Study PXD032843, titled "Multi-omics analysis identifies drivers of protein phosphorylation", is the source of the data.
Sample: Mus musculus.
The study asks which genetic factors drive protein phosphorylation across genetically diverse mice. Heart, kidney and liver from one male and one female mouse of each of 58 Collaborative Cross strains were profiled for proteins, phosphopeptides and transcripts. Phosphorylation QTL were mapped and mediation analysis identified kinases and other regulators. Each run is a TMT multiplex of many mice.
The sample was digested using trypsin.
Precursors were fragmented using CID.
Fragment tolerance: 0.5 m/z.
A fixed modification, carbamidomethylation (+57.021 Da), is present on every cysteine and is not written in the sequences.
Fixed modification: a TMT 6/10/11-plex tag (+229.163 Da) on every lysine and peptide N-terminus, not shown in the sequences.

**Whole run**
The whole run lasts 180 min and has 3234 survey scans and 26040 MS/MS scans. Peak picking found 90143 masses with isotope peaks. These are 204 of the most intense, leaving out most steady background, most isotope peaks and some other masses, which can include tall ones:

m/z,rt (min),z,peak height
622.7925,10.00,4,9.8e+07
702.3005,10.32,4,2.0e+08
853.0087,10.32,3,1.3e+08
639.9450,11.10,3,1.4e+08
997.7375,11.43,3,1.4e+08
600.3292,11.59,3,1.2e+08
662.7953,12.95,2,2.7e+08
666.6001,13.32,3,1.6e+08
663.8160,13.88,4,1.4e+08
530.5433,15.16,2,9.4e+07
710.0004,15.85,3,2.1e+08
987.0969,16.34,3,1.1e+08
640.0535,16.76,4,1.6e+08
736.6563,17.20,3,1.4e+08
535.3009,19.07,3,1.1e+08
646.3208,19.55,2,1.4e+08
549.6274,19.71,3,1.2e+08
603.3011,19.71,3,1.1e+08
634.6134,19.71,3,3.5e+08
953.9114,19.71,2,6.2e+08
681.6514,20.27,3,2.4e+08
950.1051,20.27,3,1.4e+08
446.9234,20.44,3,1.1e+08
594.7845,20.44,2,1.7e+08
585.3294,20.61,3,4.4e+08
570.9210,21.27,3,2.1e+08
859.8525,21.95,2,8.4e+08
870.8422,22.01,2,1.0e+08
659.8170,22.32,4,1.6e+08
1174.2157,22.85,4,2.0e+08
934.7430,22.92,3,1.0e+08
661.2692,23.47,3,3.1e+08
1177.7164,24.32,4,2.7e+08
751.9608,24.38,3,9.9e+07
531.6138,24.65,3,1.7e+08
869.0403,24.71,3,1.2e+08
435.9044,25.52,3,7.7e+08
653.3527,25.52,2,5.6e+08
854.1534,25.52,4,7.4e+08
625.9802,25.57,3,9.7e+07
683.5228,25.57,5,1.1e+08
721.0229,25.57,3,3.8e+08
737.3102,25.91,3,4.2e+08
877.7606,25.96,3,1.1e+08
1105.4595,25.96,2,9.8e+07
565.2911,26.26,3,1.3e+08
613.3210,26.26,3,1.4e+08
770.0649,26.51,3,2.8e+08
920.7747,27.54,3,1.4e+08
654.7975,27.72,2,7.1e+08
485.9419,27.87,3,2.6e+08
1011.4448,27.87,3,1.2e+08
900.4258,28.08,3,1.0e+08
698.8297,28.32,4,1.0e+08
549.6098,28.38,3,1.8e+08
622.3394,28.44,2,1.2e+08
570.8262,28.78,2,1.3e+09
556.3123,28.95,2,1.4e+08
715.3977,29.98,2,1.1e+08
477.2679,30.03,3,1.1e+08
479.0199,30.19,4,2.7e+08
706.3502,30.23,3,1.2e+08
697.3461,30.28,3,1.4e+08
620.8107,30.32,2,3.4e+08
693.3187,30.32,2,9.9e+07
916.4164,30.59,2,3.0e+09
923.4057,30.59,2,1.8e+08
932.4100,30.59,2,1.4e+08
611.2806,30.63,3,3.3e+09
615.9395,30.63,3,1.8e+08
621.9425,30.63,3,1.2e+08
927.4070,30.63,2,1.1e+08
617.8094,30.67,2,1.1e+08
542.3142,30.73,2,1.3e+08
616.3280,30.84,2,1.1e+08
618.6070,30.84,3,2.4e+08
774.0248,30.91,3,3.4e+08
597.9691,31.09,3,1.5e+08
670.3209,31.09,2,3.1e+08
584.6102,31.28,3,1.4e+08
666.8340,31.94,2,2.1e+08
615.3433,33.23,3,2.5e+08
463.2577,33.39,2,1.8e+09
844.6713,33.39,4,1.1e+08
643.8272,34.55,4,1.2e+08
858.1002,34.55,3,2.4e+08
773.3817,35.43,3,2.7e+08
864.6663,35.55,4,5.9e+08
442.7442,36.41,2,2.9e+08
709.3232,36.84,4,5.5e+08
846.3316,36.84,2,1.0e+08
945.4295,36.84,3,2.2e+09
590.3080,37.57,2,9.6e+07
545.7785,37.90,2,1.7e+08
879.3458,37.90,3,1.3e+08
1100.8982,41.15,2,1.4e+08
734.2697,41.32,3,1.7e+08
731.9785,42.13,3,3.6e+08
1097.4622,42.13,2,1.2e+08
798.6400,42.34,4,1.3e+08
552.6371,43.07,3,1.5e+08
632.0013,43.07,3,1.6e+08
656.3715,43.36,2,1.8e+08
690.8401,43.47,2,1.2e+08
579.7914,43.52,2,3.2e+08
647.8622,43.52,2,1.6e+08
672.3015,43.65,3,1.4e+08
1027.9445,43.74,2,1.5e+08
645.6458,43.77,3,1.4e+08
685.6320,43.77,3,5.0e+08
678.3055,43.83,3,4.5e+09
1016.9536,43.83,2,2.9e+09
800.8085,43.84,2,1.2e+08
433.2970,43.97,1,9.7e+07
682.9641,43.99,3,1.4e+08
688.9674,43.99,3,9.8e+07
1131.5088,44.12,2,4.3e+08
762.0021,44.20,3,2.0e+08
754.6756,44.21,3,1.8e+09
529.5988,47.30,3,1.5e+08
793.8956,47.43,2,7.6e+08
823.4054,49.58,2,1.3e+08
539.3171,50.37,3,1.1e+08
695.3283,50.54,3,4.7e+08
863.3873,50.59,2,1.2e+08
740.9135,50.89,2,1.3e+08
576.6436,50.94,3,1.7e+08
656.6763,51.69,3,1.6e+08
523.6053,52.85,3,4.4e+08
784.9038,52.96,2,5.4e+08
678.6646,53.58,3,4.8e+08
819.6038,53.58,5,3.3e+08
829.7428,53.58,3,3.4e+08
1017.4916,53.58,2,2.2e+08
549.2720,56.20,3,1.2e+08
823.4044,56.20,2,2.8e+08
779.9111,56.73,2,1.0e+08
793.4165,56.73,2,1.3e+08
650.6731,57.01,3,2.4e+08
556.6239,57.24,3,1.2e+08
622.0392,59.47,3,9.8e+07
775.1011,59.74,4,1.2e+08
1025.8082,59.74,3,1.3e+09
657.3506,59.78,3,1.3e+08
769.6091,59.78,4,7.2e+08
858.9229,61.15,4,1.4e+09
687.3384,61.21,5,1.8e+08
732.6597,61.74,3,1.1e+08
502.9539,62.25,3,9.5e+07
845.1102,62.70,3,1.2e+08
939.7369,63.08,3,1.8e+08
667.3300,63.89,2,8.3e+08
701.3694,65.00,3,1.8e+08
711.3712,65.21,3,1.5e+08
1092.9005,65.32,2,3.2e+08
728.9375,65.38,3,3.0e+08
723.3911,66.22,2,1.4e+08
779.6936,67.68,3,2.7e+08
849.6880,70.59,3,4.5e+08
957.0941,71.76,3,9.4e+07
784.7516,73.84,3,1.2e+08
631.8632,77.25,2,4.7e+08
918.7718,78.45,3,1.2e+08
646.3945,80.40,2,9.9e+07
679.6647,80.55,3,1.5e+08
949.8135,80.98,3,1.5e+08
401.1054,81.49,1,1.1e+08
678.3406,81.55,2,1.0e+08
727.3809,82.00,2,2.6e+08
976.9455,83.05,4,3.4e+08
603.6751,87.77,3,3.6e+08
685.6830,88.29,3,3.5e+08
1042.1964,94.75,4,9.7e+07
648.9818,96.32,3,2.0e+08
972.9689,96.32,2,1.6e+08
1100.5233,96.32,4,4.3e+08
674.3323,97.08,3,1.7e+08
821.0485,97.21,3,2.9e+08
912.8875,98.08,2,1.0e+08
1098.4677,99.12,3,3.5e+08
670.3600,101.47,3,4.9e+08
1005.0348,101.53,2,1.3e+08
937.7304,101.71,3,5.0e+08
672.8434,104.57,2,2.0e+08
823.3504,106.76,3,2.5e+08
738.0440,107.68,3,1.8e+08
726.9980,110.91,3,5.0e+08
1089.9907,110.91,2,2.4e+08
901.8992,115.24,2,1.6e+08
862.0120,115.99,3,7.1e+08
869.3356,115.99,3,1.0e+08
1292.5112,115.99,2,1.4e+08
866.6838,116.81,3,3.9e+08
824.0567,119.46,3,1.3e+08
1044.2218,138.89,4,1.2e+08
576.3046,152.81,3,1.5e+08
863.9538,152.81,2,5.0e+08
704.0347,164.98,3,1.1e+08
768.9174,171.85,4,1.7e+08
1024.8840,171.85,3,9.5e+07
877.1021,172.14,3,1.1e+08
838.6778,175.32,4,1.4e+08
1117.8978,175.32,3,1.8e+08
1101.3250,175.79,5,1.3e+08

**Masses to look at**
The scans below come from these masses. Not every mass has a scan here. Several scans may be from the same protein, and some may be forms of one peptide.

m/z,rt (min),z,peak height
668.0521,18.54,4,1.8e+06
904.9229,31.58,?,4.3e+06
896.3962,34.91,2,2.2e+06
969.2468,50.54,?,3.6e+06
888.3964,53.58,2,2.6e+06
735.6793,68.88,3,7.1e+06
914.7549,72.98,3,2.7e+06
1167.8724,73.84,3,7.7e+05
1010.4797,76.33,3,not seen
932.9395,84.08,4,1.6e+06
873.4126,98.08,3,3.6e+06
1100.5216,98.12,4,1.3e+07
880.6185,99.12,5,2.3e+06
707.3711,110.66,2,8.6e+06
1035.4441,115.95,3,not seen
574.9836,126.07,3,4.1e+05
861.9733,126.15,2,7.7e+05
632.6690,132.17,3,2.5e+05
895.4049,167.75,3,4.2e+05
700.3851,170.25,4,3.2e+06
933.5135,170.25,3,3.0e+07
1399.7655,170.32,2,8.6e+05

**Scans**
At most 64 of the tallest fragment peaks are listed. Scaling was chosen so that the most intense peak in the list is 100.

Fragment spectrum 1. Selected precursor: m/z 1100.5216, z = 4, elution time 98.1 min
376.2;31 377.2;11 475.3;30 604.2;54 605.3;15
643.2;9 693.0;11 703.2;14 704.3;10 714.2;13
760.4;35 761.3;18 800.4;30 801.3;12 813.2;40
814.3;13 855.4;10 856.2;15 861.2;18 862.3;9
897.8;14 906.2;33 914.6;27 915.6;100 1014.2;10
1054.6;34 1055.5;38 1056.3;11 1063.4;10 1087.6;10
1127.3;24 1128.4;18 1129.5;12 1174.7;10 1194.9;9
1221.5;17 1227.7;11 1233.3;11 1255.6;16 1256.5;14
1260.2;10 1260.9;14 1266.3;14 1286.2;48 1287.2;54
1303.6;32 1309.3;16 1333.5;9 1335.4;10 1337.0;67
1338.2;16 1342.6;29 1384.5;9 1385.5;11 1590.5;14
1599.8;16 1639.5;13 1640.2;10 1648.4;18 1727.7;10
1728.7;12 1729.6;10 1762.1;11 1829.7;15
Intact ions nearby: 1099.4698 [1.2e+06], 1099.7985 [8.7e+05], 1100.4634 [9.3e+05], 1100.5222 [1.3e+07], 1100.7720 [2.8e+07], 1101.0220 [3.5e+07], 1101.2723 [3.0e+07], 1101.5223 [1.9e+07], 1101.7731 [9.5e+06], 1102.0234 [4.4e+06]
Suggested sequence: VQGEAVSNIQENTQTPTVQEES[Phospho]EEEEVDETGVEVK - 70% / VQGEAVSNIQENTQT[Phospho]PTVQEESEEEEVDETGVEVK - 10% / VQGEAVSNIQENTQTPTVQEESEEEEVDET[Phospho]GVEVK - 10% / VQGEAVSNIQENTQTPT[Phospho]VQEESEEEEVDETGVEVK - 5%
Source protein: Nascent polypeptide-associated complex subunit alpha (Naca, Q60817)
Annotation (top candidate):
376.2;31[y(1)] 377.2;11[y(1) isotope] 475.3;30[y(2)] 604.2;54[y(3)] 605.3;15[y(3) isotope]
643.2;9[b(4)] 693.0;11[?] 703.2;14[y(4)] 704.3;10[?] 714.2;13[b(5)]
760.4;35[y(5)] 761.3;18[y(5) isotope] 800.4;30[?] 801.3;12[?] 813.2;40[b(6)]
814.3;13[b(6) isotope] 855.4;10[?] 856.2;15[?] 861.2;18[y(6) or y(13)++] 862.3;9[?]
897.8;14[?] 906.2;33[?] 914.6;27[?] 915.6;100[?] 1014.2;10[b(17)++ or b(8)]
1054.6;34[b(18)-H2O++] 1055.5;38[?] 1056.3;11[?] 1063.4;10[b(18)++] 1087.6;10[y(8)-H2O]
1127.3;24[b(9) or b(19)++] 1128.4;18[?] 1129.5;12[?] 1174.7;10[?] 1194.9;9[?]
1221.5;17[?] 1227.7;11[?] 1233.3;11[?] 1255.6;16[b(10)] 1256.5;14[?]
1260.2;10[?] 1260.9;14[?] 1266.3;14[?] 1286.2;48[y(20)++] 1287.2;54[?]
1303.6;32[?] 1309.3;16[?] 1333.5;9[y(10)] 1335.4;10[?] 1337.0;67[y(21)++]
1338.2;16[?] 1342.6;29[?] 1384.5;9[b(11)] 1385.5;11[?] 1590.5;14[?]
1599.8;16[b(13)] 1639.5;13[?] 1640.2;10[?] 1648.4;18[?] 1727.7;10[b(14)]
1728.7;12[b(14) isotope] 1729.6;10[?] 1762.1;11[?] 1829.7;15[y(31)-H3PO4++]

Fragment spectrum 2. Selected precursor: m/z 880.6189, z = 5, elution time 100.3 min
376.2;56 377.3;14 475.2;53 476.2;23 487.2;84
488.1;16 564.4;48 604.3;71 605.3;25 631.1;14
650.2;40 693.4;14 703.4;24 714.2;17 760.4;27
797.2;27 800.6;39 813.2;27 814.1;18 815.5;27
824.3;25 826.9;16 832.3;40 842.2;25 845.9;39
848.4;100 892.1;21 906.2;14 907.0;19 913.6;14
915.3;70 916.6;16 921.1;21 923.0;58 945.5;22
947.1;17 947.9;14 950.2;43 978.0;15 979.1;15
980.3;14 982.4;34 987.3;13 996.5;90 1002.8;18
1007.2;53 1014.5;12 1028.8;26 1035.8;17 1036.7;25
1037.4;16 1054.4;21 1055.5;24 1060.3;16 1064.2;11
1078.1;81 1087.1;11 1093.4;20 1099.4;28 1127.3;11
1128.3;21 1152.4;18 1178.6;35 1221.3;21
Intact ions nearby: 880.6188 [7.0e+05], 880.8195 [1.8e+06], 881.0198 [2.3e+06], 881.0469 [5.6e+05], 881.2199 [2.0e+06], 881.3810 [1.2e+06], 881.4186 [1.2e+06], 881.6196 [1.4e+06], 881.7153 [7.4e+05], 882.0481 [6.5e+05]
Suggested sequence: VQGEAVSNIQENTQT[Phospho]PTVQEESEEEEVDETGVEVK - 40% / VQGEAVSNIQENTQTPTVQEES[Phospho]EEEEVDETGVEVK - 20% / VQGEAVSNIQENTQTPTVQEESEEEEVDET[Phospho]GVEVK - 10% / VQGEAVSNIQENTQTPT[Phospho]VQEESEEEEVDETGVEVK - 10%
Source protein: Nascent polypeptide-associated complex subunit alpha (Naca, Q60817), if the peptide is right
Annotation (top candidate):
376.2;56[y(1)] 377.3;14[y(1) isotope] 475.2;53[y(2)] 476.2;23[?] 487.2;84[?]
488.1;16[?] 564.4;48[?] 604.3;71[y(3)] 605.3;25[y(3) isotope] 631.1;14[?]
650.2;40[?] 693.4;14[?] 703.4;24[y(4)] 714.2;17[b(5)] 760.4;27[y(5)]
797.2;27[?] 800.6;39[?] 813.2;27[?] 814.1;18[?] 815.5;27[?]
824.3;25[?] 826.9;16[?] 832.3;40[?] 842.2;25[?] 845.9;39[?]
848.4;100[?] 892.1;21[?] 906.2;14[?] 907.0;19[?] 913.6;14[?]
915.3;70[?] 916.6;16[?] 921.1;21[?] 923.0;58[?] 945.5;22[?]
947.1;17[?] 947.9;14[?] 950.2;43[?] 978.0;15[?] 979.1;15[?]
980.3;14[?] 982.4;34[?] 987.3;13[?] 996.5;90[b(8)-H2O] 1002.8;18[?]
1007.2;53[?] 1014.5;12[b(8)] 1028.8;26[?] 1035.8;17[?] 1036.7;25[?]
1037.4;16[?] 1054.4;21[b(18)-H3PO4++ or b(17)++] 1055.5;24[?] 1060.3;16[?] 1064.2;11[?]
1078.1;81[?] 1087.1;11[?] 1093.4;20[?] 1099.4;28[?] 1127.3;11[?]
1128.3;21[?] 1152.4;18[?] 1178.6;35[?] 1221.3;21[?]

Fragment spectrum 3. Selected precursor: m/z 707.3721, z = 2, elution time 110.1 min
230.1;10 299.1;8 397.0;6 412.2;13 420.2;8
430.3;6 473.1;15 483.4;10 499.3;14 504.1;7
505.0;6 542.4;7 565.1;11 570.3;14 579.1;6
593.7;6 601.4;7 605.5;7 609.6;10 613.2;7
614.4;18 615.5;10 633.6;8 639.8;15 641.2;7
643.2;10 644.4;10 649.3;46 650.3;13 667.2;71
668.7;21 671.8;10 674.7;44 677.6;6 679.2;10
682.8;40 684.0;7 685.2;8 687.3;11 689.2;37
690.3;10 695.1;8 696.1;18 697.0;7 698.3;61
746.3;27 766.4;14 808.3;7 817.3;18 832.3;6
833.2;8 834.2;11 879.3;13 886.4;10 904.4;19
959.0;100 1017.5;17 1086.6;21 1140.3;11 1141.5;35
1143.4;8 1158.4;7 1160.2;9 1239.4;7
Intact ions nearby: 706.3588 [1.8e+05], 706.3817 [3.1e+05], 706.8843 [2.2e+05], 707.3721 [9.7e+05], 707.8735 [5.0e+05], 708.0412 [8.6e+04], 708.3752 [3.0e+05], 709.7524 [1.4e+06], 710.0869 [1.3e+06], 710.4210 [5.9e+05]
Suggested sequence: S[Phospho]ISAPVIFDR - 99%
Source protein: Sorting nexin-2 (Snx2, Q9CWK8)
Annotation:
230.1;10[?] 299.1;8[?] 397.0;6[b(1)] 412.2;13[b(2)-H3PO4] 420.2;8[y(3)-NH3]
430.3;6[?] 473.1;15[?] 483.4;10[?] 499.3;14[b(3)-H3PO4] 504.1;7[?]
505.0;6[?] 542.4;7[?] 565.1;11[?] 570.3;14[b(4)-H3PO4] 579.1;6[b(3)-H2O]
593.7;6[?] 601.4;7[?] 605.5;7[?] 609.6;10[?] 613.2;7[?]
614.4;18[?] 615.5;10[?] 633.6;8[?] 639.8;15[?] 641.2;7[?]
643.2;10[?] 644.4;10[?] 649.3;46[y(5)] 650.3;13[?] 667.2;71[b(5)-H3PO4]
668.7;21[?] 671.8;10[?] 674.7;44[?] 677.6;6[?] 679.2;10[?]
682.8;40[?] 684.0;7[?] 685.2;8[?] 687.3;11[?] 689.2;37[?]
690.3;10[?] 695.1;8[?] 696.1;18[?] 697.0;7[?] 698.3;61[p-H2O++]
746.3;27[y(6)] 766.4;14[b(6)-H3PO4] 808.3;7[?] 817.3;18[y(7)] 832.3;6[?]
833.2;8[?] 834.2;11[?] 879.3;13[?] 886.4;10[y(8)-H2O] 904.4;19[y(8)]
959.0;100[?] 1017.5;17[y(9)] 1086.6;21[?] 1140.3;11[?] 1141.5;35[b(9)-H3PO4]
1143.4;8[?] 1158.4;7[?] 1160.2;9[?] 1239.4;7[b(9)]

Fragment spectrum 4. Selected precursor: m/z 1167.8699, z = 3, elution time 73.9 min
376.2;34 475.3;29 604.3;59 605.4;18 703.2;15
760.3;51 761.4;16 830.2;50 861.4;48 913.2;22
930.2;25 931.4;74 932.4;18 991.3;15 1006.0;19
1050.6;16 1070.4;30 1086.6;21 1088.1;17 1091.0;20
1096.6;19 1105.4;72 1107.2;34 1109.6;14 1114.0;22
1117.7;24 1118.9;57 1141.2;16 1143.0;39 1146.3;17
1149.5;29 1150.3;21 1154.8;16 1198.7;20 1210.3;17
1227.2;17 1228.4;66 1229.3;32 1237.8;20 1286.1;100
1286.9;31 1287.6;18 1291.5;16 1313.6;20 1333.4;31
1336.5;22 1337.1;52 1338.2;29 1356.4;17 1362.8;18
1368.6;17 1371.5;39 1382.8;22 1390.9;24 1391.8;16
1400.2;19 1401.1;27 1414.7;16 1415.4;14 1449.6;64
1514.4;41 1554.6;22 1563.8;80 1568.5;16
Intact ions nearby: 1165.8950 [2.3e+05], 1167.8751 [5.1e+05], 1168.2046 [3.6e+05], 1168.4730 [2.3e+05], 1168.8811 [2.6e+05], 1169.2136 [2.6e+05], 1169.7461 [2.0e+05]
Suggested sequence: QENTQTPTVQEES[Phospho]EEEEVDETGVEVK - 60% / QENTQTPT[Phospho]VQEESEEEEVDETGVEVK - 20% / QENTQT[Phospho]PTVQEESEEEEVDETGVEVK - 10%
Source protein: Nascent polypeptide-associated complex subunit alpha (Naca, Q60817)
Annotation (top candidate):
376.2;34[y(1)] 475.3;29[y(2)] 604.3;59[y(3)] 605.4;18[y(3) isotope] 703.2;15[?]
760.3;51[y(5)] 761.4;16[y(5) isotope] 830.2;50[b(5)] 861.4;48[y(6)] 913.2;22[b(6)-H2O]
930.2;25[?] 931.4;74[b(6)] 932.4;18[b(6) isotope] 991.3;15[?] 1006.0;19[?]
1050.6;16[?] 1070.4;30[?] 1086.6;21[?] 1088.1;17[?] 1091.0;20[?]
1096.6;19[?] 1105.4;72[y(8)] 1107.2;34[?] 1109.6;14[?] 1114.0;22[?]
1117.7;24[?] 1118.9;57[?] 1141.2;16[?] 1143.0;39[?] 1146.3;17[?]
1149.5;29[b(17)++] 1150.3;21[?] 1154.8;16[?] 1198.7;20[?] 1210.3;17[?]
1227.2;17[?] 1228.4;66[b(9) or y(19)-H2O++] 1229.3;32[?] 1237.8;20[y(19)++] 1286.1;100[y(20)++]
1286.9;31[?] 1287.6;18[y(21)-H3PO4++] 1291.5;16[?] 1313.6;20[?] 1333.4;31[y(10)]
1336.5;22[y(21)++] 1337.1;52[?] 1338.2;29[?] 1356.4;17[?] 1362.8;18[?]
1368.6;17[?] 1371.5;39[b(21)++] 1382.8;22[?] 1390.9;24[b(22)-H2O++] 1391.8;16[?]
1400.2;19[b(22)++] 1401.1;27[?] 1414.7;16[?] 1415.4;14[?] 1449.6;64[b(23)++]
1514.4;41[b(24)++] 1554.6;22[b(25)-H2O++] 1563.8;80[b(25)++] 1568.5;16[?]

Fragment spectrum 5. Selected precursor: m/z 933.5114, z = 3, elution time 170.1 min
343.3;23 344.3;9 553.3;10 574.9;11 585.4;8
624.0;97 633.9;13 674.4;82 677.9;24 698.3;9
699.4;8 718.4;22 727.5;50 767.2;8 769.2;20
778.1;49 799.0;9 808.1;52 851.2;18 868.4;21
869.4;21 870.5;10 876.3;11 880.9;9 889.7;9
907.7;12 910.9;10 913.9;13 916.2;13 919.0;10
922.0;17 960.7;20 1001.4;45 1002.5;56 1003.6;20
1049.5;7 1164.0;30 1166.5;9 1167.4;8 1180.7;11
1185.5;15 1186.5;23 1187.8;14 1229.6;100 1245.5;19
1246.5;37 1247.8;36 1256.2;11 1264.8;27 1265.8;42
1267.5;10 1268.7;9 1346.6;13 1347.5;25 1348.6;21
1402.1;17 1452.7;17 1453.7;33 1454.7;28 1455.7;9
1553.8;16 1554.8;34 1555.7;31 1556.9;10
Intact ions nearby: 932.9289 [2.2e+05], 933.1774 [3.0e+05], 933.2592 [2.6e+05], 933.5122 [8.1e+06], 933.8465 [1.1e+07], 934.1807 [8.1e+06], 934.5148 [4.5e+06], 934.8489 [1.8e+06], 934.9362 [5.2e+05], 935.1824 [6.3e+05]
Suggested sequence: ELILSSEPSPAVTPVT[Phospho]PTTLIAPR - 95%
Source protein: Sorting nexin-2 (Snx2, Q9CWK8)
Annotation:
343.3;23[y(3)] 344.3;9[?] 553.3;10[?] 574.9;11[?] 585.4;8[b(3)]
624.0;97[?] 633.9;13[?] 674.4;82[?] 677.9;24[?] 698.3;9[b(4)]
699.4;8[?] 718.4;22[?] 727.5;50[?] 767.2;8[?] 769.2;20[?]
778.1;49[?] 799.0;9[?] 808.1;52[?] 851.2;18[y(16)++] 868.4;21[y(8)]
869.4;21[?] 870.5;10[?] 876.3;11[?] 880.9;9[?] 889.7;9[?]
907.7;12[?] 910.9;10[?] 913.9;13[?] 916.2;13[?] 919.0;10[?]
922.0;17[?] 960.7;20[?] 1001.4;45[b(7)] 1002.5;56[?] 1003.6;20[?]
1049.5;7[y(9)] 1164.0;30[y(22)++] 1166.5;9[?] 1167.4;8[?] 1180.7;11[?]
1185.5;15[b(9)] 1186.5;23[?] 1187.8;14[?] 1229.6;100[?] 1245.5;19[y(11)]
1246.5;37[?] 1247.8;36[?] 1256.2;11[?] 1264.8;27[?] 1265.8;42[?]
1267.5;10[?] 1268.7;9[?] 1346.6;13[y(12)] 1347.5;25[?] 1348.6;21[?]
1402.1;17[?] 1452.7;17[b(12)] 1453.7;33[?] 1454.7;28[?] 1455.7;9[?]
1553.8;16[b(13)] 1554.8;34[?] 1555.7;31[?] 1556.9;10[?]

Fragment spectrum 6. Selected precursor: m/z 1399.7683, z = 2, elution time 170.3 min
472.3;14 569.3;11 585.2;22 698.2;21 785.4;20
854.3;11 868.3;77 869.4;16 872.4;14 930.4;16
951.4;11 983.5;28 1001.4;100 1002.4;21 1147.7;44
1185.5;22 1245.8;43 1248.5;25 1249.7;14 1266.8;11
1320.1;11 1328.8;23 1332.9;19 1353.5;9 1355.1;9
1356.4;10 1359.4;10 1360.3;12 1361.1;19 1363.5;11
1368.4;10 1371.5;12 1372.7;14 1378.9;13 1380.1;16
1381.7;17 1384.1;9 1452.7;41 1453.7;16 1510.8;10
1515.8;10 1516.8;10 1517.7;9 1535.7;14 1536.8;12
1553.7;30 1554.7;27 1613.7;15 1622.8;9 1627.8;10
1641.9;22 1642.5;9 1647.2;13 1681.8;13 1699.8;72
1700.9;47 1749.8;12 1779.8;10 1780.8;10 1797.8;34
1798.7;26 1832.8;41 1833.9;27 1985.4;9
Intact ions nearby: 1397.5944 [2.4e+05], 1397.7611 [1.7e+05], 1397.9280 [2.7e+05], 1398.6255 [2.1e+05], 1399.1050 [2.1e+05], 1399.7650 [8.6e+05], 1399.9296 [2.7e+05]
Same neutral mass as scan 5, in a different charge state and at about the same time. The peaks in common include that scan's b(3), b(4), b(7), b(9), b(12), b(13), y(8) and y(11).
Suggested sequence: ELILSSEPSPAVTPVT[Phospho]PTTLIAPR - 90%
Source protein: Sorting nexin-2 (Snx2, Q9CWK8)
Annotation:
472.3;14[b(2)] 569.3;11[y(5)] 585.2;22[b(3)] 698.2;21[b(4)] 785.4;20[b(5)]
854.3;11[b(6)-H2O] 868.3;77[y(8)] 869.4;16[y(8) isotope] 872.4;14[b(6)] 930.4;16[?]
951.4;11[y(9)-H3PO4] 983.5;28[b(7)-H2O] 1001.4;100[b(7)] 1002.4;21[b(7) isotope] 1147.7;44[y(11)-H3PO4]
1185.5;22[b(9)] 1245.8;43[y(11)] 1248.5;25[y(12)-H3PO4] 1249.7;14[y(12)-H3PO4 isotope] 1266.8;11[?]
1320.1;11[?] 1328.8;23[?] 1332.9;19[?] 1353.5;9[b(11)] 1355.1;9[?]
1356.4;10[?] 1359.4;10[?] 1360.3;12[?] 1361.1;19[?] 1363.5;11[?]
1368.4;10[?] 1371.5;12[?] 1372.7;14[?] 1378.9;13[?] 1380.1;16[?]
1381.7;17[?] 1384.1;9[?] 1452.7;41[b(12)] 1453.7;16[b(12) isotope] 1510.8;10[?]
1515.8;10[y(15)-H3PO4] 1516.8;10[?] 1517.7;9[?] 1535.7;14[b(13)-H2O] 1536.8;12[b(13)-H2O isotope]
1553.7;30[b(13)] 1554.7;27[b(13) isotope] 1613.7;15[y(15)] 1622.8;9[a(14)] 1627.8;10[?]
1641.9;22[?] 1642.5;9[?] 1647.2;13[?] 1681.8;13[?] 1699.8;72[y(17)-H3PO4]
1700.9;47[?] 1749.8;12[b(15)] 1779.8;10[y(17)-H2O] 1780.8;10[y(17)-H2O isotope] 1797.8;34[y(17)]
1798.7;26[y(17) isotope] 1832.8;41[b(16)-H3PO4] 1833.9;27[b(16)-H3PO4 isotope] 1985.4;9[?]

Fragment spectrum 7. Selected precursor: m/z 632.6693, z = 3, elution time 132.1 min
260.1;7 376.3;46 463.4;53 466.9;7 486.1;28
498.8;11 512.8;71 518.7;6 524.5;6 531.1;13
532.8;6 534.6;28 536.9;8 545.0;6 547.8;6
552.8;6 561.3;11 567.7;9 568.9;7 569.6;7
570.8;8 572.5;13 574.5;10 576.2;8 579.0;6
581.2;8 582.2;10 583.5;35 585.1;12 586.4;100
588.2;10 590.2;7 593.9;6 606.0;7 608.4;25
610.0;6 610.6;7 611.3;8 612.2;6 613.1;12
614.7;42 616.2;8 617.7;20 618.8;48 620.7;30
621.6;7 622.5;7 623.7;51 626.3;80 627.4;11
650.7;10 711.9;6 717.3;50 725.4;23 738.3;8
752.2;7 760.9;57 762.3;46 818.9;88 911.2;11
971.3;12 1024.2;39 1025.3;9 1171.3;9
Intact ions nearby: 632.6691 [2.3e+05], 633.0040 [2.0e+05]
Suggested sequence: VS[Phospho]VDSNLFVYSK - 70% / VSVDS[Phospho]NLFVYSK - 25%
Source protein: DmX-like protein 2 (Dmxl2, Q8BPN8)
Annotation (top candidate):
260.1;7[?] 376.3;46[y(1)] 463.4;53[y(2)] 466.9;7[?] 486.1;28[?]
498.8;11[?] 512.8;71[b(7)++] 518.7;6[?] 524.5;6[?] 531.1;13[?]
532.8;6[?] 534.6;28[?] 536.9;8[?] 545.0;6[?] 547.8;6[?]
552.8;6[?] 561.3;11[?] 567.7;9[?] 568.9;7[?] 569.6;7[?]
570.8;8[?] 572.5;13[?] 574.5;10[?] 576.2;8[?] 579.0;6[?]
581.2;8[?] 582.2;10[?] 583.5;35[?] 585.1;12[?] 586.4;100[b(8)++]
588.2;10[?] 590.2;7[?] 593.9;6[y(8)++] 606.0;7[?] 608.4;25[y(3)-H2O]
610.0;6[?] 610.6;7[?] 611.3;8[?] 612.2;6[?] 613.1;12[?]
614.7;42[?] 616.2;8[?] 617.7;20[?] 618.8;48[?] 620.7;30[?]
621.6;7[?] 622.5;7[?] 623.7;51[?] 626.3;80[y(3)] 627.4;11[y(3) isotope]
650.7;10[?] 711.9;6[b(11)-H3PO4++] 717.3;50[b(10)++] 725.4;23[y(4)] 738.3;8[?]
752.2;7[?] 760.9;57[b(11)++] 762.3;46[?] 818.9;88[?] 911.2;11[b(6)]
971.3;12[?] 1024.2;39[b(7)] 1025.3;9[b(7) isotope] 1171.3;9[b(8)]

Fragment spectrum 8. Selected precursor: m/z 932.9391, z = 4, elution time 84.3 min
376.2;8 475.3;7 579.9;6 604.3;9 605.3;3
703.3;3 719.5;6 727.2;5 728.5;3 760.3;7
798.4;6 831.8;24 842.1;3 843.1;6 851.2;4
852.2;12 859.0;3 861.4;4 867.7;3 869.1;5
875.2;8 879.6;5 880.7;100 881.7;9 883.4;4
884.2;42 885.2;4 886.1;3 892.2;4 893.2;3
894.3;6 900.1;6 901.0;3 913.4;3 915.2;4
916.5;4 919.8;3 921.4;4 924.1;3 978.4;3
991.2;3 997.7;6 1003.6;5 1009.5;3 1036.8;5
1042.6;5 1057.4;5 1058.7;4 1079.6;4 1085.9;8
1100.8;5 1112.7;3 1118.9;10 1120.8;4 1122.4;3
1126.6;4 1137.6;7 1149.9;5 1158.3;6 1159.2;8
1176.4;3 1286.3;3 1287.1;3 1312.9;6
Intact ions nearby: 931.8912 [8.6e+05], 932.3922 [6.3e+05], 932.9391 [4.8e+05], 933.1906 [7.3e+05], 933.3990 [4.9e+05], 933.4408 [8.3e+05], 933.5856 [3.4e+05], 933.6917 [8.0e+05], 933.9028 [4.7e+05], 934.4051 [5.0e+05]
Suggested sequence: NIQENTQTPTVQEES[Phospho]EEEEVDETGVEVK - 60% / NIQENTQTPTVQEESEEEEVDET[Phospho]GVEVK - 20%
Source protein: Nascent polypeptide-associated complex subunit alpha (Naca, Q60817)
Annotation (top candidate):
376.2;8[y(1)] 475.3;7[y(2)] 579.9;6[?] 604.3;9[y(3)] 605.3;3[y(3) isotope]
703.3;3[?] 719.5;6[?] 727.2;5[?] 728.5;3[?] 760.3;7[y(5)]
798.4;6[?] 831.8;24[?] 842.1;3[?] 843.1;6[?] 851.2;4[?]
852.2;12[?] 859.0;3[?] 861.4;4[y(6)] 867.7;3[?] 869.1;5[?]
875.2;8[?] 879.6;5[?] 880.7;100[?] 881.7;9[?] 883.4;4[?]
884.2;42[?] 885.2;4[?] 886.1;3[?] 892.2;4[?] 893.2;3[?]
894.3;6[?] 900.1;6[?] 901.0;3[?] 913.4;3[?] 915.2;4[?]
916.5;4[?] 919.8;3[?] 921.4;4[b(14)++] 924.1;3[?] 978.4;3[?]
991.2;3[?] 997.7;6[?] 1003.6;5[?] 1009.5;3[?] 1036.8;5[?]
1042.6;5[?] 1057.4;5[b(7)] 1058.7;4[?] 1079.6;4[?] 1085.9;8[?]
1100.8;5[?] 1112.7;3[?] 1118.9;10[?] 1120.8;4[?] 1122.4;3[?]
1126.6;4[?] 1137.6;7[y(17)++] 1149.9;5[?] 1158.3;6[?] 1159.2;8[?]
1176.4;3[?] 1286.3;3[?] 1287.1;3[?] 1312.9;6[?]

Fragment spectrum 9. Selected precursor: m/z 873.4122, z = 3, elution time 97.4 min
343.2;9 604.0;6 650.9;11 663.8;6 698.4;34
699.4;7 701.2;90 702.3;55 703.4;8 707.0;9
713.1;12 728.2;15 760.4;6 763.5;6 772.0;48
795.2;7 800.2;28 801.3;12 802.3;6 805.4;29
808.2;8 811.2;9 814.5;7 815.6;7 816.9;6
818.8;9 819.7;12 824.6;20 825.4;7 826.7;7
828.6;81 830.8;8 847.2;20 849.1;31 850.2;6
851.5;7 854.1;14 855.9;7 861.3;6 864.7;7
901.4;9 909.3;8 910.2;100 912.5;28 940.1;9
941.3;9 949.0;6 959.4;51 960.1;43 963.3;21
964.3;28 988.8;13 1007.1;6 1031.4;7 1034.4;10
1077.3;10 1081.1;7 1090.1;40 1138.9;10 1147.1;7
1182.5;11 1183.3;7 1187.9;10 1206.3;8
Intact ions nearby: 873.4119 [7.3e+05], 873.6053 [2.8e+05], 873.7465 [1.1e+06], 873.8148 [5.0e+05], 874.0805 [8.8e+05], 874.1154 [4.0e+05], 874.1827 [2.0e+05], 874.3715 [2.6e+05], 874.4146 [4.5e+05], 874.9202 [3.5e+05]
Suggested sequence: QNS[Phospho]ATESADSIEIYVPEAQTR - 55% / QNSATES[Phospho]ADSIEIYVPEAQTR - 15% / QNSAT[Phospho]ESADSIEIYVPEAQTR - 15% / QNSATESADS[Phospho]IEIYVPEAQTR - 5%
Source protein: Disks large-associated protein 4 (Dlgap4, B1AZP2)
Annotation (top candidate):
343.2;9[?] 604.0;6[y(5)] 650.9;11[b(10)++ or y(11)-H2O++] 663.8;6[?] 698.4;34[b(11)-H2O++]
699.4;7[?] 701.2;90[y(6)] 702.3;55[?] 703.4;8[?] 707.0;9[b(11)++]
713.1;12[b(5)-H3PO4] 728.2;15[?] 760.4;6[?] 763.5;6[?] 772.0;48[b(12)++]
795.2;7[?] 800.2;28[y(7)] 801.3;12[y(7) isotope] 802.3;6[?] 805.4;29[?]
808.2;8[?] 811.2;9[b(5)] 814.5;7[?] 815.6;7[?] 816.9;6[?]
818.8;9[?] 819.7;12[?] 824.6;20[?] 825.4;7[?] 826.7;7[?]
828.6;81[b(13)++] 830.8;8[y(15)-H2O++] 847.2;20[?] 849.1;31[?] 850.2;6[?]
851.5;7[?] 854.1;14[?] 855.9;7[?] 861.3;6[?] 864.7;7[?]
901.4;9[?] 909.3;8[?] 910.2;100[b(14)++ or b(15)-H3PO4++] 912.5;28[?] 940.1;9[b(6)]
941.3;9[?] 949.0;6[?] 959.4;51[b(15)++] 960.1;43[?] 963.3;21[y(8)]
964.3;28[?] 988.8;13[?] 1007.1;6[?] 1031.4;7[?] 1034.4;10[?]
1077.3;10[?] 1081.1;7[?] 1090.1;40[?] 1138.9;10[?] 1147.1;7[?]
1182.5;11[?] 1183.3;7[?] 1187.9;10[?] 1206.3;8[?]

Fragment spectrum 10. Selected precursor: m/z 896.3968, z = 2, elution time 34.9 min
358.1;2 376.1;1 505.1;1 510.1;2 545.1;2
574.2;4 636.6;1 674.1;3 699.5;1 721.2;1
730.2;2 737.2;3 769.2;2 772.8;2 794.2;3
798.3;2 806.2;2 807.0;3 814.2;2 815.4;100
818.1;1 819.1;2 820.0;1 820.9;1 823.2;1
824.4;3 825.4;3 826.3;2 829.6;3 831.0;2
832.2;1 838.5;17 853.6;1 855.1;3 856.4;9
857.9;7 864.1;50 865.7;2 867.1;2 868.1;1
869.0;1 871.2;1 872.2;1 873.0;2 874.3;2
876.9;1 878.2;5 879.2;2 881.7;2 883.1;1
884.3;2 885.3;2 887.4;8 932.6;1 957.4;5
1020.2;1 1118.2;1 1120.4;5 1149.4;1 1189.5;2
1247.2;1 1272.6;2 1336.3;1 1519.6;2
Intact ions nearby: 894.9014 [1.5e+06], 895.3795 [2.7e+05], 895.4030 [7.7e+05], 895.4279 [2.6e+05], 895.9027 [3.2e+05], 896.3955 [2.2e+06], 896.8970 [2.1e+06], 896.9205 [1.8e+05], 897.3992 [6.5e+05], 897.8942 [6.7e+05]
Suggested sequence: QM[Oxidation]S[Phospho]YGPEEQLER - 90%
Source protein: Patatin-like phospholipase domain-containing protein 7 (Pnpla7, A2AJ88)
Annotation:
358.1;2[?] 376.1;1[?] 505.1;1[?] 510.1;2[?] 545.1;2[y(4)]
574.2;4[b(3)-H3PO4] 636.6;1[?] 674.1;3[y(5)] 699.5;1[?] 721.2;1[?]
730.2;2[?] 737.2;3[b(4)-H3PO4] 769.2;2[?] 772.8;2[?] 794.2;3[b(5)-H3PO4]
798.3;2[?] 806.2;2[?] 807.0;3[a(4)] 814.2;2[?] 815.4;100[?]
818.1;1[?] 819.1;2[?] 820.0;1[?] 820.9;1[?] 823.2;1[?]
824.4;3[?] 825.4;3[?] 826.3;2[?] 829.6;3[?] 831.0;2[?]
832.2;1[?] 838.5;17[?] 853.6;1[?] 855.1;3[?] 856.4;9[?]
857.9;7[?] 864.1;50[a(5)] 865.7;2[?] 867.1;2[?] 868.1;1[?]
869.0;1[?] 871.2;1[?] 872.2;1[?] 873.0;2[?] 874.3;2[b(5)-H2O]
876.9;1[?] 878.2;5[?] 879.2;2[?] 881.7;2[?] 883.1;1[?]
884.3;2[?] 885.3;2[?] 887.4;8[p-H2O++] 932.6;1[?] 957.4;5[y(8)]
1020.2;1[b(7)-H3PO4] 1118.2;1[?] 1120.4;5[y(9)] 1149.4;1[b(8)-H3PO4] 1189.5;2[y(10)-H3PO4]
1247.2;1[?] 1272.6;2[?] 1336.3;1[?] 1519.6;2[b(11)-H3PO4]

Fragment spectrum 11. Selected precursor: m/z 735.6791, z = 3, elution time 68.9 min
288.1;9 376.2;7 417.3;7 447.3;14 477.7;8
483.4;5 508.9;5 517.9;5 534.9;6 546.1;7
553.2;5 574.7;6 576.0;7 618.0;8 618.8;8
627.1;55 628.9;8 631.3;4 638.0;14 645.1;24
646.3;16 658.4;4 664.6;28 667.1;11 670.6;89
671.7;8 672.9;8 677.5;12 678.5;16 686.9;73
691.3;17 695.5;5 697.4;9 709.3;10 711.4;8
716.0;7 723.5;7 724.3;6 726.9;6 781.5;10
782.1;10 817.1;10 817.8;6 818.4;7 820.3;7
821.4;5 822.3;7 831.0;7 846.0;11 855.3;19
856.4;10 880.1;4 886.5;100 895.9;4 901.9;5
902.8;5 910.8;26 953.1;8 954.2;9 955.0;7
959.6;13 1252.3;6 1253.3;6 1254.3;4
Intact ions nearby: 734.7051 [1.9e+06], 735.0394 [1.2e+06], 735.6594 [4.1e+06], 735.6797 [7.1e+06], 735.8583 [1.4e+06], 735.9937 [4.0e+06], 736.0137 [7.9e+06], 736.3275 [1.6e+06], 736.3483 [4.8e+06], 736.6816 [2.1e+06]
Suggested sequence: SCS[Phospho]VPLPSNHGEVDELR - 90% / S[Phospho]CSVPLPSNHGEVDELR - 10%
Source protein: Patatin-like phospholipase domain-containing protein 7 (Pnpla7, A2AJ88)
Annotation (top candidate):
288.1;9[y(2)] 376.2;7[?] 417.3;7[y(3)] 447.3;14[?] 477.7;8[y(8)++]
483.4;5[?] 508.9;5[?] 517.9;5[?] 534.9;6[?] 546.1;7[b(3)-H3PO4]
553.2;5[?] 574.7;6[?] 576.0;7[?] 618.0;8[?] 618.8;8[?]
627.1;55[y(11)++] 628.9;8[?] 631.3;4[y(5)] 638.0;14[?] 645.1;24[b(4)-H3PO4]
646.3;16[?] 658.4;4[?] 664.6;28[?] 667.1;11[?] 670.6;89[?]
671.7;8[?] 672.9;8[?] 677.5;12[?] 678.5;16[?] 686.9;73[?]
691.3;17[?] 695.5;5[?] 697.4;9[?] 709.3;10[?] 711.4;8[?]
716.0;7[?] 723.5;7[?] 724.3;6[?] 726.9;6[?] 781.5;10[y(14)++]
782.1;10[?] 817.1;10[y(7)] 817.8;6[?] 818.4;7[?] 820.3;7[?]
821.4;5[?] 822.3;7[b(5)-H2O] 831.0;7[?] 846.0;11[b(14)-H3PO4++] 855.3;19[b(6)-H3PO4]
856.4;10[b(6)-H3PO4 isotope] 880.1;4[?] 886.5;100[?] 895.9;4[y(16)-H3PO4++] 901.9;5[?]
902.8;5[?] 910.8;26[b(15)-H3PO4++] 953.1;8[b(6)] 954.2;9[y(8)] 955.0;7[?]
959.6;13[b(15)++] 1252.3;6[y(11)] 1253.3;6[?] 1254.3;4[?]

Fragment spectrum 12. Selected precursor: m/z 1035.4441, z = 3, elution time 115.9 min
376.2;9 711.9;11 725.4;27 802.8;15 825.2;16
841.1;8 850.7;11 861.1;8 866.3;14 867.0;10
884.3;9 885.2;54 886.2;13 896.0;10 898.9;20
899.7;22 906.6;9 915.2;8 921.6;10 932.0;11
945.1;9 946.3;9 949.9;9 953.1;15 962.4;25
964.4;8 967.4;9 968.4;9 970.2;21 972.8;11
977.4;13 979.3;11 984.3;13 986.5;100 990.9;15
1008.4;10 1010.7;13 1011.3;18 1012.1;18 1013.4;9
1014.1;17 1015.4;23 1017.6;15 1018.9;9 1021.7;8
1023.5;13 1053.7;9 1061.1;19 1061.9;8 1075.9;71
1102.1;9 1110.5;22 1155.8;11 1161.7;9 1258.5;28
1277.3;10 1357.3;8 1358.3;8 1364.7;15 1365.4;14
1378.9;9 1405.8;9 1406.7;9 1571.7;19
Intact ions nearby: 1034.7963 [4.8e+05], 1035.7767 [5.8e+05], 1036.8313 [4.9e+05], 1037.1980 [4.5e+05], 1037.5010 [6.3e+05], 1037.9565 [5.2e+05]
Suggested sequence: S[Phospho]PSMISNDSETLEECMVCSDM[Oxidation]K - 60% / SPS[Phospho]MISNDSETLEECMVCSDM[Oxidation]K - 20%
Source protein: E3 ubiquitin-protein ligase MIB1 (Mib1, Q80SY4), if the peptide is right
Annotation (top candidate):
376.2;9[y(1)] 711.9;11[?] 725.4;27[y(4)] 802.8;15[?] 825.2;16[b(5)]
841.1;8[?] 850.7;11[b(13)++] 861.1;8[?] 866.3;14[b(14)-H3PO4++] 867.0;10[?]
884.3;9[a(6)] 885.2;54[y(5)] 886.2;13[y(5) isotope] 896.0;10[?] 898.9;20[?]
899.7;22[?] 906.6;9[?] 915.2;8[b(14)++] 921.6;10[?] 932.0;11[?]
945.1;9[?] 946.3;9[?] 949.9;9[?] 953.1;15[?] 962.4;25[?]
964.4;8[?] 967.4;9[?] 968.4;9[?] 970.2;21[?] 972.8;11[?]
977.4;13[?] 979.3;11[?] 984.3;13[y(6)] 986.5;100[b(15)-H2O++] 990.9;15[?]
1008.4;10[b(7)-H2O] 1010.7;13[?] 1011.3;18[?] 1012.1;18[?] 1013.4;9[?]
1014.1;17[?] 1015.4;23[?] 1017.6;15[?] 1018.9;9[?] 1021.7;8[?]
1023.5;13[?] 1053.7;9[?] 1061.1;19[b(16)++] 1061.9;8[?] 1075.9;71[?]
1102.1;9[?] 1110.5;22[b(17)++] 1155.8;11[?] 1161.7;9[?] 1258.5;28[?]
1277.3;10[?] 1357.3;8[b(10)] 1358.3;8[b(10) isotope] 1364.7;15[?] 1365.4;14[?]
1378.9;9[?] 1405.8;9[?] 1406.7;9[?] 1571.7;19[b(12)]

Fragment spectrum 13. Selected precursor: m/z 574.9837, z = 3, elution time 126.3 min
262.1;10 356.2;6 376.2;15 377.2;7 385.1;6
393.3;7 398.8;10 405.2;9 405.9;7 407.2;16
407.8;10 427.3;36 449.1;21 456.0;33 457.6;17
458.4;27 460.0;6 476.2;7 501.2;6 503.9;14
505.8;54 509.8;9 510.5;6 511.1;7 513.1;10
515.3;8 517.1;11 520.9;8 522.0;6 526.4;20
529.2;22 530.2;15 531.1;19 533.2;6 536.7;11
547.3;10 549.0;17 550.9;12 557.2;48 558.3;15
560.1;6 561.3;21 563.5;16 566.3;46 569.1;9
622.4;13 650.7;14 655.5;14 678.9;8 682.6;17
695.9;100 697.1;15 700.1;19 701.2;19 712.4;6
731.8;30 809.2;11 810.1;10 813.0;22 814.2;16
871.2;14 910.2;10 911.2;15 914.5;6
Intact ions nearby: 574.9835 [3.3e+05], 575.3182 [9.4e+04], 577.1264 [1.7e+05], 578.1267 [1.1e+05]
Suggested sequence: VSIGNITLS[Phospho]PAVSR - 95%
Source protein: F-BAR domain only protein 2 (Fcho2, Q3UQN2)
Annotation:
262.1;10[y(2)] 356.2;6[y(7)-H3PO4++] 376.2;15[?] 377.2;7[?] 385.1;6[?]
393.3;7[?] 398.8;10[?] 405.2;9[y(7)++] 405.9;7[?] 407.2;16[?]
407.8;10[?] 427.3;36[?] 449.1;21[?] 456.0;33[y(8)++] 457.6;17[b(7)++]
458.4;27[?] 460.0;6[?] 476.2;7[?] 501.2;6[a(3)] 503.9;14[?]
505.8;54[?] 509.8;9[?] 510.5;6[?] 511.1;7[?] 513.1;10[?]
515.3;8[?] 517.1;11[?] 520.9;8[?] 522.0;6[?] 526.4;20[?]
529.2;22[y(5) or b(3)] 530.2;15[?] 531.1;19[?] 533.2;6[?] 536.7;11[?]
547.3;10[?] 549.0;17[b(9)-H3PO4++ or y(11)-H3PO4++] 550.9;12[?] 557.2;48[?] 558.3;15[?]
560.1;6[y(10)-H2O++] 561.3;21[?] 563.5;16[?] 566.3;46[?] 569.1;9[?]
622.4;13[?] 650.7;14[?] 655.5;14[?] 678.9;8[?] 682.6;17[?]
695.9;100[y(6)] 697.1;15[?] 700.1;19[b(5)] 701.2;19[?] 712.4;6[?]
731.8;30[b(12)++] 809.2;11[y(7)] 810.1;10[?] 813.0;22[?] 814.2;16[?]
871.2;14[?] 910.2;10[y(8)] 911.2;15[?] 914.5;6[b(7)]

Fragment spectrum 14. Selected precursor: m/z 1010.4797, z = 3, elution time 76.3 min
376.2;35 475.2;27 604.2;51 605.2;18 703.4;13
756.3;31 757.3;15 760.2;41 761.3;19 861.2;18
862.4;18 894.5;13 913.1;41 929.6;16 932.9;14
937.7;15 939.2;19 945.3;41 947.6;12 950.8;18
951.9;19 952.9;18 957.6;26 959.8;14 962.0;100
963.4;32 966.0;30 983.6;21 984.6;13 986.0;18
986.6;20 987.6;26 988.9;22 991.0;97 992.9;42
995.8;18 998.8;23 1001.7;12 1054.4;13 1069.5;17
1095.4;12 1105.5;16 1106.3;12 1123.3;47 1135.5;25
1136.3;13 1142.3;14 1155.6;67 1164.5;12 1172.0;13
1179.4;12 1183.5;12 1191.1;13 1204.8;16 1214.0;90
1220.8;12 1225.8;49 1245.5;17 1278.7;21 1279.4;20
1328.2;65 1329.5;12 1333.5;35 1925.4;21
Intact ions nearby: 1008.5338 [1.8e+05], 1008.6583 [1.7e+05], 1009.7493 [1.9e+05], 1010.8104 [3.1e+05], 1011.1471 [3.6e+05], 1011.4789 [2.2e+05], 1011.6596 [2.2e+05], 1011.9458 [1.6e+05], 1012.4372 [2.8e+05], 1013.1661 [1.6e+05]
Suggested sequence: QTPTVQEES[Phospho]EEEEVDETGVEVK - 60% / QT[Phospho]PTVQEESEEEEVDETGVEVK - 30% / QTPT[Phospho]VQEESEEEEVDETGVEVK - 5%
Source protein: Nascent polypeptide-associated complex subunit alpha (Naca, Q60817)
Annotation (top candidate):
376.2;35[y(1)] 475.2;27[y(2)] 604.2;51[y(3)] 605.2;18[y(3) isotope] 703.4;13[y(4)]
756.3;31[b(5)] 757.3;15[b(5) isotope] 760.2;41[y(5)] 761.3;19[y(5) isotope] 861.2;18[y(6) or y(13)++]
862.4;18[?] 894.5;13[?] 913.1;41[b(13)++] 929.6;16[?] 932.9;14[?]
937.7;15[?] 939.2;19[?] 945.3;41[?] 947.6;12[?] 950.8;18[?]
951.9;19[?] 952.9;18[?] 957.6;26[?] 959.8;14[y(15)-H3PO4++] 962.0;100[?]
963.4;32[b(14)++] 966.0;30[?] 983.6;21[?] 984.6;13[?] 986.0;18[?]
986.6;20[?] 987.6;26[?] 988.9;22[?] 991.0;97[?] 992.9;42[?]
995.8;18[?] 998.8;23[?] 1001.7;12[?] 1054.4;13[?] 1069.5;17[?]
1095.4;12[?] 1105.5;16[y(8)] 1106.3;12[y(8) isotope] 1123.3;47[?] 1135.5;25[b(17)++]
1136.3;13[?] 1142.3;14[b(8)] 1155.6;67[?] 1164.5;12[?] 1172.0;13[?]
1179.4;12[?] 1183.5;12[?] 1191.1;13[?] 1204.8;16[?] 1214.0;90[?]
1220.8;12[?] 1225.8;49[?] 1245.5;17[?] 1278.7;21[b(21)-H3PO4++] 1279.4;20[?]
1328.2;65[?] 1329.5;12[?] 1333.5;35[y(10)] 1925.4;21[?]

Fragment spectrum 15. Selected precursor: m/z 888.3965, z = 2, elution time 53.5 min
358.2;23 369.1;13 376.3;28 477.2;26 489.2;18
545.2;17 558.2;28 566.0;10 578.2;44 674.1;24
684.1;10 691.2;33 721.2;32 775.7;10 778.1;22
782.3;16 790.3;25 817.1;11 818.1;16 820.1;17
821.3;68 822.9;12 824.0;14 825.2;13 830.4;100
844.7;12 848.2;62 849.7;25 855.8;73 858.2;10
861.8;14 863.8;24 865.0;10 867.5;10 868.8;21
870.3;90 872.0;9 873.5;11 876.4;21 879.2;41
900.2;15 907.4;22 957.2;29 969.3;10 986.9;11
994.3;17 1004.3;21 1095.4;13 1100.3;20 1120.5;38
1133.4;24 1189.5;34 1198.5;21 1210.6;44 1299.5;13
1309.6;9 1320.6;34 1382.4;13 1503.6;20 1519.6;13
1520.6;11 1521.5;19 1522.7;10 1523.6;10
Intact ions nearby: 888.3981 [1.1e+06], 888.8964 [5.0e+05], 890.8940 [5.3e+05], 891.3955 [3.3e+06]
Against scan 10, this peptide measures about 16.00 Da lighter. Shared peaks include scan 10's y(4), y(5), y(8) and y(9).
Suggested sequence: QMS[Phospho]YGPEEQLER - 99%
Source protein: Patatin-like phospholipase domain-containing protein 7 (Pnpla7, A2AJ88)
Annotation:
358.2;23[b(1)] 369.1;13[?] 376.3;28[?] 477.2;26[?] 489.2;18[b(2)]
545.2;17[y(4)] 558.2;28[b(3)-H3PO4] 566.0;10[?] 578.2;44[?] 674.1;24[y(5)]
684.1;10[?] 691.2;33[?] 721.2;32[b(4)-H3PO4] 775.7;10[?] 778.1;22[b(5)-H3PO4]
782.3;16[?] 790.3;25[?] 817.1;11[?] 818.1;16[?] 820.1;17[?]
821.3;68[?] 822.9;12[?] 824.0;14[?] 825.2;13[?] 830.4;100[?]
844.7;12[?] 848.2;62[a(5)] 849.7;25[?] 855.8;73[?] 858.2;10[b(5)-H2O]
861.8;14[?] 863.8;24[?] 865.0;10[?] 867.5;10[?] 868.8;21[?]
870.3;90[?] 872.0;9[?] 873.5;11[?] 876.4;21[b(5)] 879.2;41[p-H2O++]
900.2;15[y(7)] 907.4;22[?] 957.2;29[y(8)] 969.3;10[?] 986.9;11[?]
994.3;17[?] 1004.3;21[b(7)-H3PO4] 1095.4;13[?] 1100.3;20[?] 1120.5;38[y(9)]
1133.4;24[b(8)-H3PO4] 1189.5;34[y(10)-H3PO4] 1198.5;21[?] 1210.6;44[?] 1299.5;13[?]
1309.6;9[?] 1320.6;34[y(11)-H3PO4] 1382.4;13[?] 1503.6;20[b(11)-H3PO4] 1519.6;13[?]
1520.6;11[?] 1521.5;19[?] 1522.7;10[?] 1523.6;10[?]

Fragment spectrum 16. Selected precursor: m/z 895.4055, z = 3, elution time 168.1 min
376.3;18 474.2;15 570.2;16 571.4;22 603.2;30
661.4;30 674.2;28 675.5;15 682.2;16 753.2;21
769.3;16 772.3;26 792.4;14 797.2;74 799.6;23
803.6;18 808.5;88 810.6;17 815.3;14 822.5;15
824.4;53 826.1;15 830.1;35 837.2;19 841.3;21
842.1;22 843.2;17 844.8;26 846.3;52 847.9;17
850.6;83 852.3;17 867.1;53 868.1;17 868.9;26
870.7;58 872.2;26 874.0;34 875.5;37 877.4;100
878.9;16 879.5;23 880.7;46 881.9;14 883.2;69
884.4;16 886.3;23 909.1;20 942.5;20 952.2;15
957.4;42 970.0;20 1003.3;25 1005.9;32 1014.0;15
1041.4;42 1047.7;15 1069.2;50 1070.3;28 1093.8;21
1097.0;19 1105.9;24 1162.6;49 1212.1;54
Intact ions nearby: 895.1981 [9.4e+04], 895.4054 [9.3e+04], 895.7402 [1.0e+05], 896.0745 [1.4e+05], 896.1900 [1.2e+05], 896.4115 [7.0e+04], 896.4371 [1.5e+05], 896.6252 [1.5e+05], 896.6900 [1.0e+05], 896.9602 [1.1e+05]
Suggested sequence: DCGVFTCPNS[Phospho]SFTDLAEIVSR - 45% / DCGVFTCPNSS[Phospho]FTDLAEIVSR - 35%
Source protein: Patatin-like phospholipase domain-containing protein 7 (Pnpla7, A2AJ88)
Annotation (top candidate):
376.3;18[?] 474.2;15[y(4)] 570.2;16[?] 571.4;22[?] 603.2;30[y(5)]
661.4;30[b(4)] 674.2;28[y(6)] 675.5;15[b(10)-H3PO4++] 682.2;16[?] 753.2;21[?]
769.3;16[y(7)-H2O] 772.3;26[?] 792.4;14[b(12)-H3PO4++] 797.2;74[?] 799.6;23[?]
803.6;18[?] 808.5;88[y(14)++] 810.6;17[?] 815.3;14[?] 822.5;15[?]
824.4;53[?] 826.1;15[?] 830.1;35[?] 837.2;19[?] 841.3;21[b(12)++]
842.1;22[?] 843.2;17[?] 844.8;26[?] 846.3;52[?] 847.9;17[?]
850.6;83[?] 852.3;17[?] 867.1;53[?] 868.1;17[?] 868.9;26[?]
870.7;58[?] 872.2;26[?] 874.0;34[?] 875.5;37[?] 877.4;100[?]
878.9;16[?] 879.5;23[?] 880.7;46[?] 881.9;14[?] 883.2;69[?]
884.4;16[?] 886.3;23[?] 909.1;20[b(6)] 942.5;20[?] 952.2;15[?]
957.4;42[?] 970.0;20[?] 1003.3;25[y(9) or y(17)-H2O++] 1005.9;32[b(15)++] 1014.0;15[?]
1041.4;42[b(16)++] 1047.7;15[?] 1069.2;50[b(7)] 1070.3;28[b(7) isotope] 1093.8;21[?]
1097.0;19[b(17)-H2O++] 1105.9;24[b(17)++] 1162.6;49[b(18)++] 1212.1;54[b(19)++]

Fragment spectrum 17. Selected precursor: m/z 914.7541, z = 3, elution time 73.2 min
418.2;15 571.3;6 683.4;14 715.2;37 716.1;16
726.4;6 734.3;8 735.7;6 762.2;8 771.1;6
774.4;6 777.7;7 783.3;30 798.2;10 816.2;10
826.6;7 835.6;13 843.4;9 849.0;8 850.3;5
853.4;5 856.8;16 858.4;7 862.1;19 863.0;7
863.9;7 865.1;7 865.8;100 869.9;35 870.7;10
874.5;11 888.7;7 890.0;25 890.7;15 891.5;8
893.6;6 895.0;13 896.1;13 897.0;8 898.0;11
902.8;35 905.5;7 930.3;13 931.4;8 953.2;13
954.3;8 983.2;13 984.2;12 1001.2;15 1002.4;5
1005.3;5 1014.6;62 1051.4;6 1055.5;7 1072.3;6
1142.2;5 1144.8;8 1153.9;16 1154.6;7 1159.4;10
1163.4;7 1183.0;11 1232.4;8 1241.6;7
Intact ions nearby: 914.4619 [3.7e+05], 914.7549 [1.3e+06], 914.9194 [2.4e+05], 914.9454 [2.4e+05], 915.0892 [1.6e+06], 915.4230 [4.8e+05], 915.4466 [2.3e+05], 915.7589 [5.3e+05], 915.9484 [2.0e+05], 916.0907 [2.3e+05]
Suggested sequence: none found

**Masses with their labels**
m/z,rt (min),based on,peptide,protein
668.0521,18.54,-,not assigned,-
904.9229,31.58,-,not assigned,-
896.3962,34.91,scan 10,QM[Oxidation]S[Phospho]YGPEEQLER,Pnpla7
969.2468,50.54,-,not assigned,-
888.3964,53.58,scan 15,QMS[Phospho]YGPEEQLER,Pnpla7
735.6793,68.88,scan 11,SCS[Phospho]VPLPSNHGEVDELR (site uncertain),Pnpla7
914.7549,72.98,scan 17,not assigned,-
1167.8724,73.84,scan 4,QENTQTPTVQEES[Phospho]EEEEVDETGVEVK (site uncertain),Naca
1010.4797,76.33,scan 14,QTPTVQEES[Phospho]EEEEVDETGVEVK (site uncertain),Naca
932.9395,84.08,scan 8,NIQENTQTPTVQEES[Phospho]EEEEVDETGVEVK (site uncertain),Naca
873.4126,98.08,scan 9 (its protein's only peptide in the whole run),QNS[Phospho]ATESADSIEIYVPEAQTR (site uncertain),Dlgap4 (rests on one peptide)
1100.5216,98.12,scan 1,VQGEAVSNIQENTQTPTVQEES[Phospho]EEEEVDETGVEVK (site uncertain),Naca
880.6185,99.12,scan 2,VQGEAVSNIQENTQT[Phospho]PTVQEESEEEEVDETGVEVK (only a guess),"Naca, if the peptide is right"
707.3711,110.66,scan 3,S[Phospho]ISAPVIFDR,Snx2
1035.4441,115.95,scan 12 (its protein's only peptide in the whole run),S[Phospho]PSMISNDSETLEECMVCSDM[Oxidation]K (uncertain),"Mib1, if the peptide is right (rests on one peptide)"
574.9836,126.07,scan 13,VSIGNITLS[Phospho]PAVSR,Fcho2
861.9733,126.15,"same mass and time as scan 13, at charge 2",VSIGNITLS[Phospho]PAVSR,Fcho2
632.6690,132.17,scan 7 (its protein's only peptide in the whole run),VS[Phospho]VDSNLFVYSK (site uncertain),Dmxl2 (rests on one peptide)
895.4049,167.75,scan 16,DCGVFTCPNS[Phospho]SFTDLAEIVSR (site uncertain),Pnpla7
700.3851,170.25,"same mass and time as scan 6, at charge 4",ELILSSEPSPAVTPVT[Phospho]PTTLIAPR,Snx2
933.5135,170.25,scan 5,ELILSSEPSPAVTPVT[Phospho]PTTLIAPR,Snx2
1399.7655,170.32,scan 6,ELILSSEPSPAVTPVT[Phospho]PTTLIAPR,Snx2

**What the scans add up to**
- Scans 1, 4, 8 and 14: 4 peptides of Nascent polypeptide-associated complex subunit alpha (Naca, Q60817). These scans cover residues 145-179 of its 215 residues. Scan 2 may belong here too.
- Scans 3, 5 and 6: 2 peptides of Sorting nexin-2 (Snx2, Q9CWK8). These scans cover residues 89-112 and 117-126 of its 519 residues.
- Scans 10, 11, 15 and 16: 3 peptides of Patatin-like phospholipase domain-containing protein 7 (Pnpla7, A2AJ88). These scans cover residues 339-350, 377-393 and 1247-1267 of its 1352 residues.